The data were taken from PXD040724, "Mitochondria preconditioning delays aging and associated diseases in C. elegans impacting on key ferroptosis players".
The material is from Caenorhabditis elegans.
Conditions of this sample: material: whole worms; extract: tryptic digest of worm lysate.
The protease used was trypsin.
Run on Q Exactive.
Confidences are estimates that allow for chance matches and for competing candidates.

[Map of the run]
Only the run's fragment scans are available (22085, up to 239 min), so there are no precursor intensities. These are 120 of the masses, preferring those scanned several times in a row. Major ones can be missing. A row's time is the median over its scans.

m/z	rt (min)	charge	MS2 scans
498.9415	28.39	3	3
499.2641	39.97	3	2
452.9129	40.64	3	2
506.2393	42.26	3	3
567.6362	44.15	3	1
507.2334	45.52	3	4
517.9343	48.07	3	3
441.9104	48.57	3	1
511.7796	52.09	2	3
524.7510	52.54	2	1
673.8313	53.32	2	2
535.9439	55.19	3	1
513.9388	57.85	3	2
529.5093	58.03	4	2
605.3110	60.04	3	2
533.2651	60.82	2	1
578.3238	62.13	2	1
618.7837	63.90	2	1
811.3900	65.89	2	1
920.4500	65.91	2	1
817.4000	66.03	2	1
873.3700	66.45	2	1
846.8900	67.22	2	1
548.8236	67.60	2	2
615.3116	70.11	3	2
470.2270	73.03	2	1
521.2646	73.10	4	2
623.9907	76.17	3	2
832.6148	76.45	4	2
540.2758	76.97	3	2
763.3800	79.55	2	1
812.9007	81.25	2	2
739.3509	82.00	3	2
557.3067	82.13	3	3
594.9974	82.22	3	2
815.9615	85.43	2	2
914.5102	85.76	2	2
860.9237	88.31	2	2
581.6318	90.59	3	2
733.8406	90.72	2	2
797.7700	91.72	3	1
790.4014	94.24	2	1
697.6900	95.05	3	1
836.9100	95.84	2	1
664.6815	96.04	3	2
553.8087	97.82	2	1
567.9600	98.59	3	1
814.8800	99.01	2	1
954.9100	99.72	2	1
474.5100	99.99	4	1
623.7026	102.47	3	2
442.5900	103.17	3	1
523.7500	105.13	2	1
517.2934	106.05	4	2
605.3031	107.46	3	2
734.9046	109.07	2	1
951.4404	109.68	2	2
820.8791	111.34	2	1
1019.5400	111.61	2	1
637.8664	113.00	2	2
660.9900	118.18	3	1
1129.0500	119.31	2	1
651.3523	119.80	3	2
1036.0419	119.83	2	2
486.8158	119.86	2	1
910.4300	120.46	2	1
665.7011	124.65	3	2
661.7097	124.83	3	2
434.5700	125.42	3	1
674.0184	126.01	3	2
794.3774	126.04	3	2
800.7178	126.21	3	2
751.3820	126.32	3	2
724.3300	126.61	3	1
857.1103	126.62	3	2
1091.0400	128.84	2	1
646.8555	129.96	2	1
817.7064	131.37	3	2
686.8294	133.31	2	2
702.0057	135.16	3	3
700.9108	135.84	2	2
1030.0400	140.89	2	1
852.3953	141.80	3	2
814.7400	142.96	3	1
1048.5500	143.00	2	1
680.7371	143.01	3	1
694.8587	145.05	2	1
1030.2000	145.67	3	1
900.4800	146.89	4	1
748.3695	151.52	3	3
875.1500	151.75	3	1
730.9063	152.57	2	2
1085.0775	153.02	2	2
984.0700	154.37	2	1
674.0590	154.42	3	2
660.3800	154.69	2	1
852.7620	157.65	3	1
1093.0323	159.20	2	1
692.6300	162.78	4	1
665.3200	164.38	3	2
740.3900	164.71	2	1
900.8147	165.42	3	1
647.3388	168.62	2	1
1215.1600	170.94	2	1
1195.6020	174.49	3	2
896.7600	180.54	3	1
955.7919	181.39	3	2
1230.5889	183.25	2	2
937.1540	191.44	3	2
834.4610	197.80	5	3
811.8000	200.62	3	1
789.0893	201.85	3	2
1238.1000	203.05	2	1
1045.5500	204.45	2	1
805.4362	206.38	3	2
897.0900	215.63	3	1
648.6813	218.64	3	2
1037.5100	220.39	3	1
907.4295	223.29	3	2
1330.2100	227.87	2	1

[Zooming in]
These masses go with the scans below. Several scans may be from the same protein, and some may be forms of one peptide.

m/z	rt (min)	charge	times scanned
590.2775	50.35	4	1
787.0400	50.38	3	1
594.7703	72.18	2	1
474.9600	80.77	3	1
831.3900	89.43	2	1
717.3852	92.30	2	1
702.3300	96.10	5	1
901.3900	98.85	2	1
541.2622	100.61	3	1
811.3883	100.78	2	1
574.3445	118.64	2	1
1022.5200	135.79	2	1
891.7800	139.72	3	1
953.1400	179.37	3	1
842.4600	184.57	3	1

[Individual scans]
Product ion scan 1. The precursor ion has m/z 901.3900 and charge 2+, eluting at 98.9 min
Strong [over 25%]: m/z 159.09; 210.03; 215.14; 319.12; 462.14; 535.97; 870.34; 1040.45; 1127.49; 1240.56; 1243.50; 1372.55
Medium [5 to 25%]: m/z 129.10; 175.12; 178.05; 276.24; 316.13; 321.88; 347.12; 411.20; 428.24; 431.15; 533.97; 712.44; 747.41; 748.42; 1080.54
Likeliest peptide: C[+57.0215]WDVC[+57.0215]FADYRPPSK as its M+1 isotope
Conf.: 90%
From: Mitochondrial import inner membrane translocase subunit Tim8 (ddp-1, Q9N408)
Peak assignments:
129.10	y1-H2O
159.09	W immonium
319.12	a2
347.12	b2
428.24	y4
462.14	b3
747.41	y6
748.42	y6 isotope
1080.54	y9
1240.56	y10

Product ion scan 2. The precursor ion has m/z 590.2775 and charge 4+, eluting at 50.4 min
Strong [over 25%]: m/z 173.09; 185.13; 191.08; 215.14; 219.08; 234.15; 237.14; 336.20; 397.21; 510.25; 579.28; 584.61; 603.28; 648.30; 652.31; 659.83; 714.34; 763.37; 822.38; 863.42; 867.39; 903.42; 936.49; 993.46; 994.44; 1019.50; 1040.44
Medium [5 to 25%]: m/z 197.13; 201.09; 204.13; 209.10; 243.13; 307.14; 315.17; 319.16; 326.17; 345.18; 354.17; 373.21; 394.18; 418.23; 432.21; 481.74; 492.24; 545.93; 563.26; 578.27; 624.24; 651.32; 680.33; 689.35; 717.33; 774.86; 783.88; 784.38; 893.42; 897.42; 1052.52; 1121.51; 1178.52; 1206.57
Likeliest peptide: SMVVHAGQDDLGEGVGDKAEESK
Conf.: 99%
From: Superoxide dismutase [Cu-Zn] (sod-1, P34697)
Peak assignments:
173.09	y3-H2O++
191.08	a2
201.09	internal AE
209.10	internal HA
219.08	b2
234.15	y2
237.14	internal VH
315.17	internal DKA
336.20	internal VVH
345.18	y3-H2O
394.18	internal HAGQ
432.21	y8++
481.74	y9++
492.24	y4
510.25	y10++
563.26	y5
603.28	y12++
651.32	y13-NH3++
659.83	y13++
717.33	y14++
774.86	y15++
863.42	y8
867.39	y17++
1019.50	y10
1040.44	b10

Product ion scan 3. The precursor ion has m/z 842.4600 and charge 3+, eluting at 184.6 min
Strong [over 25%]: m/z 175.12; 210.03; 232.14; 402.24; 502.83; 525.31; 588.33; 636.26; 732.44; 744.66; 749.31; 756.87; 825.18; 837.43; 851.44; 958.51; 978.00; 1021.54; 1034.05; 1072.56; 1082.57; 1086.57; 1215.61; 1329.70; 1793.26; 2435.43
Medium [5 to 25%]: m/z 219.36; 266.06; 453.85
Likeliest peptide: SLRPEIITSSLLEGAEQLWAVGR
Conf.: 90%
From: Probable cleavage and polyadenylation specificity factor subunit 1 (cpsf-1, Q9N4C2)
Peak assignments:
175.12	y1
232.14	y2
402.24	y4
588.33	y5
958.51	y8
1086.57	y10
1215.61	y11

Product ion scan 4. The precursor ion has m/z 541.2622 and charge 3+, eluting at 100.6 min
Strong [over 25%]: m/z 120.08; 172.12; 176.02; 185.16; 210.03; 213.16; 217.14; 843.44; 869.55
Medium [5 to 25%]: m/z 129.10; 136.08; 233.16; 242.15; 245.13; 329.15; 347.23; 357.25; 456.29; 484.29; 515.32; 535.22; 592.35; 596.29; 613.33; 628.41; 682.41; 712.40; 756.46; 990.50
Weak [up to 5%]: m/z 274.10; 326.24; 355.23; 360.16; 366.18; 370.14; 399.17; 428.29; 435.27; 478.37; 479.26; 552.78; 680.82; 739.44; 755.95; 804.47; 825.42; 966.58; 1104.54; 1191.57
Likeliest peptide: MIDASNFMVEHLSK
Conf.: 99%
From: Mitochondrial import inner membrane translocase subunit Tim8 (ddp-1, Q9N408)
Peak assignments:
120.08	F immonium
129.10	y1-H2O
217.14	a2
245.13	b2
274.10	internal DAS
347.23	y3
360.16	b3
366.18	internal VEH
479.26	internal VEHL
484.29	y4
552.78	y9++
596.29	y10++
613.33	y5
680.82	y12-NH3++
712.40	y6
825.42	y7-H2O
843.44	y7
990.50	y8
1104.54	y9
1191.57	y10

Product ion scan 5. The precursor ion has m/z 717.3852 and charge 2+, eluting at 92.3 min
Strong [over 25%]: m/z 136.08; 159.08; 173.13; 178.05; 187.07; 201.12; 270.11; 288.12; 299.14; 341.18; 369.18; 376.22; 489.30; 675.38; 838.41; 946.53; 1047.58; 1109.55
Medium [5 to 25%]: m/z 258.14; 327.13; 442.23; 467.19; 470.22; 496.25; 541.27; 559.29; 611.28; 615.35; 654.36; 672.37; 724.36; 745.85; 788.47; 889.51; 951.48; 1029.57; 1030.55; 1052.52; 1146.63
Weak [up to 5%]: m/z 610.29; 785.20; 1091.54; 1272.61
Likeliest peptide: GETVTGTIWITQK
Conf.: 99%
From: Superoxide dismutase [Cu-Zn] (sod-1, P34697)
Peak assignments:
159.08	a2
173.13	internal TV-CO
187.07	b2
201.12	internal TV
258.14	y2-NH3
270.11	b3-H2O
288.12	b3
369.18	b4-H2O
376.22	y3
470.22	b5-H2O
489.30	y4
615.35	y11-H2O++
675.38	y5
788.47	y6
889.51	y7
946.53	y8
1029.57	y9-H2O
1030.55	y9-NH3
1047.58	y9
Probable co-eluting peptide: YYGTINLDYASR (2+), giving b2 327.13, y4 496.25, y5 611.28, y6 724.36, y7 838.41, y10 1109.55, y11 1272.61

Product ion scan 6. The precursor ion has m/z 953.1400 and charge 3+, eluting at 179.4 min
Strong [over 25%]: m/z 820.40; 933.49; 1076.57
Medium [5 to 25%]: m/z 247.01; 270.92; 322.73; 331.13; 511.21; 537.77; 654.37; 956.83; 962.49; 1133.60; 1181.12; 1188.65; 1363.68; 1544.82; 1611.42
Likeliest peptide: IFC[+57.0215]GQLTEFTNSLAGEREAIEKGMR
Conf.: 45%
Other contenders: DQDAFALAETHNPSLLSLLSMDQIAR as its M+1 isotope, probability 20%
From: Synaptonemal complex protein 3 (syp-3, O62238), if the peptide is right
Peak assignments (best match):
820.40	b7
933.49	y8

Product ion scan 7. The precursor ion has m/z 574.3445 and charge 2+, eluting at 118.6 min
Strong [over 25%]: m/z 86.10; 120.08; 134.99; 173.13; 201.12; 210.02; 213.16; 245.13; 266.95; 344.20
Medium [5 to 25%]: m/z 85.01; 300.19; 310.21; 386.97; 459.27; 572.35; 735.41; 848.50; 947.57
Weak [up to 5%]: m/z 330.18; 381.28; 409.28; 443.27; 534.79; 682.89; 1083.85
Likeliest peptide: TVVIYLLGGGR
Conf.: 99%
From: Protein arginine N-methyltransferase 5 (prmt-5, P46580)
Peak assignments:
86.10	L/I immonium
173.13	a2
201.12	b2
213.16	internal VI
300.19	b3
459.27	y5
572.35	y6
735.41	y7
848.50	y8
947.57	y9

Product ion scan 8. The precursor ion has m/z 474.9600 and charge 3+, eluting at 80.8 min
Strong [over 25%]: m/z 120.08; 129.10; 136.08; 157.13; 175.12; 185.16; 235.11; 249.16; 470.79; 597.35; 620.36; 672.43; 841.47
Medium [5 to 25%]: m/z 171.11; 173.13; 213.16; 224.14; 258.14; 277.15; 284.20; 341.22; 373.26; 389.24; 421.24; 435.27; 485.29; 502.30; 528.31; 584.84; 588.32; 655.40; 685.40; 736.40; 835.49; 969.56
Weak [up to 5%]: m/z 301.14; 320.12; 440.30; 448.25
Likeliest peptide: IVQLKPELEVVR
Conf.: 99%
From: Nuclear pore complex protein 14 (npp-14, Q17602)
Peak assignments:
175.12	y1
185.16	a2
213.16	b2
341.22	b3
373.26	y3
421.24	y7++
485.29	y8++
502.30	y4
597.35	y10-NH3++
655.40	y11++
841.47	y7
969.56	y8

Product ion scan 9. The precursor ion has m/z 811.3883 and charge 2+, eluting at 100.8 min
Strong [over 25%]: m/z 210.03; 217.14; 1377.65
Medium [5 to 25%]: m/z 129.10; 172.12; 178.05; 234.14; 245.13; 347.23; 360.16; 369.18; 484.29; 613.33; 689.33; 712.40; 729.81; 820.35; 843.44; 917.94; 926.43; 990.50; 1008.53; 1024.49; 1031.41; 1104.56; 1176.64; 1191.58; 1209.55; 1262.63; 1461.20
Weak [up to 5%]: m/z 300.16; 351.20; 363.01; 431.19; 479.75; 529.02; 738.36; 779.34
The same neutral mass as scan 4, at another charge and at about the same time. The peaks in common include scan 4's y3, y4, y5, y6, y7, y8, y9 and y10.
Likeliest peptide: MIDASNFMVEHLSK
Conf.: 99%
From: Mitochondrial import inner membrane translocase subunit Tim8 (ddp-1, Q9N408)
Peak assignments:
129.10	y1-H2O
217.14	a2
234.14	y2
245.13	b2
300.16	internal IDA
347.23	y3
360.16	b3
431.19	b4
484.29	y4
613.33	y5
689.33	y12++
712.40	y6
729.81	b13-NH3++
779.34	b7
843.44	y7
990.50	y8
1104.56	y9
1191.58	y10
1262.63	y11
1377.65	y12

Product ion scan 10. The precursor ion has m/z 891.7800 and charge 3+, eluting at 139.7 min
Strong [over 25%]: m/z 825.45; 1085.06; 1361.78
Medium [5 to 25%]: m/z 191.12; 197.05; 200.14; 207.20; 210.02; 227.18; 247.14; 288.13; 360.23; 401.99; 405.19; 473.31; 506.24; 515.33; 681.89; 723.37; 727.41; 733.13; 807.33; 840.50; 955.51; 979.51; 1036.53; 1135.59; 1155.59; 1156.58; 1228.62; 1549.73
Likeliest peptide: AFWTPNGSAENHPPVIDLPDVQLR
Conf.: 90%
From: Protein arginine N-methyltransferase 5 (prmt-5, P46580)
Peak assignments:
191.12	a2
405.19	b3
506.24	b4
515.33	y4
727.41	y6
840.50	y7
955.51	y8
1361.78	y12

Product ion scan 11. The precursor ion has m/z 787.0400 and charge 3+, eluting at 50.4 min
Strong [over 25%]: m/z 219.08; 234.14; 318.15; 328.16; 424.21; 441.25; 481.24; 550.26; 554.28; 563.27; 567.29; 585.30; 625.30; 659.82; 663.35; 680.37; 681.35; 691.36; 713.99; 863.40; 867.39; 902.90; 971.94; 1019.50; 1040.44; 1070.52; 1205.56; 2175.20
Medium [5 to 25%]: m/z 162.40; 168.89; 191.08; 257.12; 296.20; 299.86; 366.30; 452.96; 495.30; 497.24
Likeliest peptide: SMVVHAGQDDLGEGVGDKAEESK as its M+1 isotope
Conf.: 99%
From: Superoxide dismutase [Cu-Zn] (sod-1, P34697)
Peak assignments:
191.08	a2
219.08	b2
234.14	y2
257.12	internal AGQ
318.15	b3
554.28	b5
563.27	y5
625.30	b6
659.82	y13++
691.36	y6
863.40	y8
867.39	y17++
902.90	y18++
1019.50	y10
1040.44	b10
1070.52	y21++
1205.56	y12

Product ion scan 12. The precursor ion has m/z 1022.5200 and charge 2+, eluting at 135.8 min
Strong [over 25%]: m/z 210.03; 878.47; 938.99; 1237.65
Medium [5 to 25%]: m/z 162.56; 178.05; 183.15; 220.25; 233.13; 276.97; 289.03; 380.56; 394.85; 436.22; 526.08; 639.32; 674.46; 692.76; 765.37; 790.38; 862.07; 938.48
Likeliest peptide: PAPINDQAPYVILDTTMGK
Conf.: 90%
From: Peptidyl-prolyl cis-trans isomerase (cyn-12, Q18445)
Peak assignments:
436.22	y4
765.37	y7
790.38	b8-NH3
878.47	y8
938.48	y17++
1237.65	y11

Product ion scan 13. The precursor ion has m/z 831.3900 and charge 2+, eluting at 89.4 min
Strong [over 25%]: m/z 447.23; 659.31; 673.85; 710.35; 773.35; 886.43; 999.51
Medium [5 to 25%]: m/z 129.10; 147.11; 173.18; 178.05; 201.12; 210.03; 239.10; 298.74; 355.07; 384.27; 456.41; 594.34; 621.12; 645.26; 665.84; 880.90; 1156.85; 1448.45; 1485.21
Likeliest peptide: SMTDEVLLNPDGSQR
Conf.: 90%
From: Nuclear pore complex protein 14 (npp-14, Q17602)
Peak assignments:
447.23	y4
645.26	b6-H2O
659.31	y6
773.35	y7
886.43	y8
999.51	y9

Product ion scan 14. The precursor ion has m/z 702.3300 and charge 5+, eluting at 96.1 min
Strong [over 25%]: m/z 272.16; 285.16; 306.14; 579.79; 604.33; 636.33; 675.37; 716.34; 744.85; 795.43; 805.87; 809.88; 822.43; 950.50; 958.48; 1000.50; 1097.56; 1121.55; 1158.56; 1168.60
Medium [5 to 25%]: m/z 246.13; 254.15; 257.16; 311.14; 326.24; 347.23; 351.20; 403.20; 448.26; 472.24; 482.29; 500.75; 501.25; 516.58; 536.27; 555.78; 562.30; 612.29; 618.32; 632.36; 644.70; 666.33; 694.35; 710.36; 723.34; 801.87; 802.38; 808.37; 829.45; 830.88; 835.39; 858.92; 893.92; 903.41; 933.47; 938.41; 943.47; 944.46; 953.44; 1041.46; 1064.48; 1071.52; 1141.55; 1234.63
Likeliest peptide: GLTPGLHGFHVHQYGDSTN[+0.9840]GC[+57.0215]ISAGPHFNPFGK
Conf.: 65%
Other contenders: GLTPGLHGFHVHQYGDSTNGC[+57.0215]ISAGPHFNPFGK as its M+1 isotope, probability 25%
From: Superoxide dismutase [Cu-Zn] (sod-1, P34697)
Peak assignments (best match):
254.15	b3-H2O
272.16	b3
351.20	y3
448.26	y4
472.24	y8++
500.75	y9++
501.25	y9++ isotope
536.27	y10++
562.30	y5
579.79	y11++
618.32	b12-H2O++
636.33	y12++
716.34	y13++
744.85	y14++
802.38	y15++
858.92	b16++
893.92	b17-NH3++
943.47	y8
1000.50	y9
1071.52	y10
1141.55	y11-NH3
1158.56	y11

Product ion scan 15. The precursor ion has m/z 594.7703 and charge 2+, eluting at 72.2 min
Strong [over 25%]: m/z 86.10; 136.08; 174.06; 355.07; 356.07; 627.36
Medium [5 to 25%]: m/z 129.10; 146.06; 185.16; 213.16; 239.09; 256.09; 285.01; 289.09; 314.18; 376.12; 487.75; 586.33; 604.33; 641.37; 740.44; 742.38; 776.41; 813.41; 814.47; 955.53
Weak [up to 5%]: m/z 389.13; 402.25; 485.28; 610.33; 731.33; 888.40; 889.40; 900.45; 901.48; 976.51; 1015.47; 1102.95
Likeliest peptide: [+42.0106]-MDSADPQLNR
Conf.: 99%
From: Mitochondrial import inner membrane translocase subunit Tim8 (ddp-1, Q9N408)
Peak assignments:
86.10	L/I immonium
146.06	a1
174.06	b1
289.09	b2
314.18	y5++
376.12	b3
389.13	internal DSAD
402.25	y3
610.33	y5-NH3
627.36	y5
742.38	y6
813.41	y7
900.45	y8
1015.47	y9

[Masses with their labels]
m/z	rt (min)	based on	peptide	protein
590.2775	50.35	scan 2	SMVVHAGQDDLGEGVGDKAEESK	sod-1
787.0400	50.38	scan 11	SMVVHAGQDDLGEGVGDKAEESK as its M+1 isotope	sod-1
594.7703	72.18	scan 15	[+42.0106]-MDSADPQLNR	ddp-1
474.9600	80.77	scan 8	IVQLKPELEVVR	npp-14
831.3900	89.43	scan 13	SMTDEVLLNPDGSQR	npp-14
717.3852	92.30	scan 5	GETVTGTIWITQK	sod-1
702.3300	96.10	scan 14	GLTPGLHGFHVHQYGDSTN[+0.9840]GC[+57.0215]ISAGPHFNPFGK (uncertain)	sod-1
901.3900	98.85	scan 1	C[+57.0215]WDVC[+57.0215]FADYRPPSK as its M+1 isotope	ddp-1
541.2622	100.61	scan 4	MIDASNFMVEHLSK	ddp-1
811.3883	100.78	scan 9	MIDASNFMVEHLSK	ddp-1
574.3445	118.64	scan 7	TVVIYLLGGGR	prmt-5
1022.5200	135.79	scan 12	PAPINDQAPYVILDTTMGK	cyn-12
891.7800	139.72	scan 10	AFWTPNGSAENHPPVIDLPDVQLR	prmt-5
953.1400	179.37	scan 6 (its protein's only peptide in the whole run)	IFC[+57.0215]GQLTEFTNSLAGEREAIEKGMR (only a guess)	syp-3, if the peptide is right (rests on one peptide)
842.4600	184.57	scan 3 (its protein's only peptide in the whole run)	SLRPEIITSSLLEGAEQLWAVGR	cpsf-1 (rests on one peptide)

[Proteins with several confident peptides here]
- Scans 1, 4, 9 and 15: 3 peptides of Mitochondrial import inner membrane translocase subunit Tim8 (ddp-1, Q9N408). These scans cover residues 1-10, 35-48 and 64-77 of its 83 residues.
- Scans 2, 5, 11 and 14: 3 peptides of Superoxide dismutase [Cu-Zn] (sod-1, P34697). These scans cover residues 33-45, 59-91 and 138-160 of its 180 residues.
- Scans 7 and 10: 2 peptides of Protein arginine N-methyltransferase 5 (prmt-5, P46580). These scans cover residues 92-115 and 407-417 of its 734 residues.
- Scans 8 and 13: 2 peptides of Nuclear pore complex protein 14 (npp-14, Q17602). These scans cover residues 226-237 and 370-384 of its 1390 residues.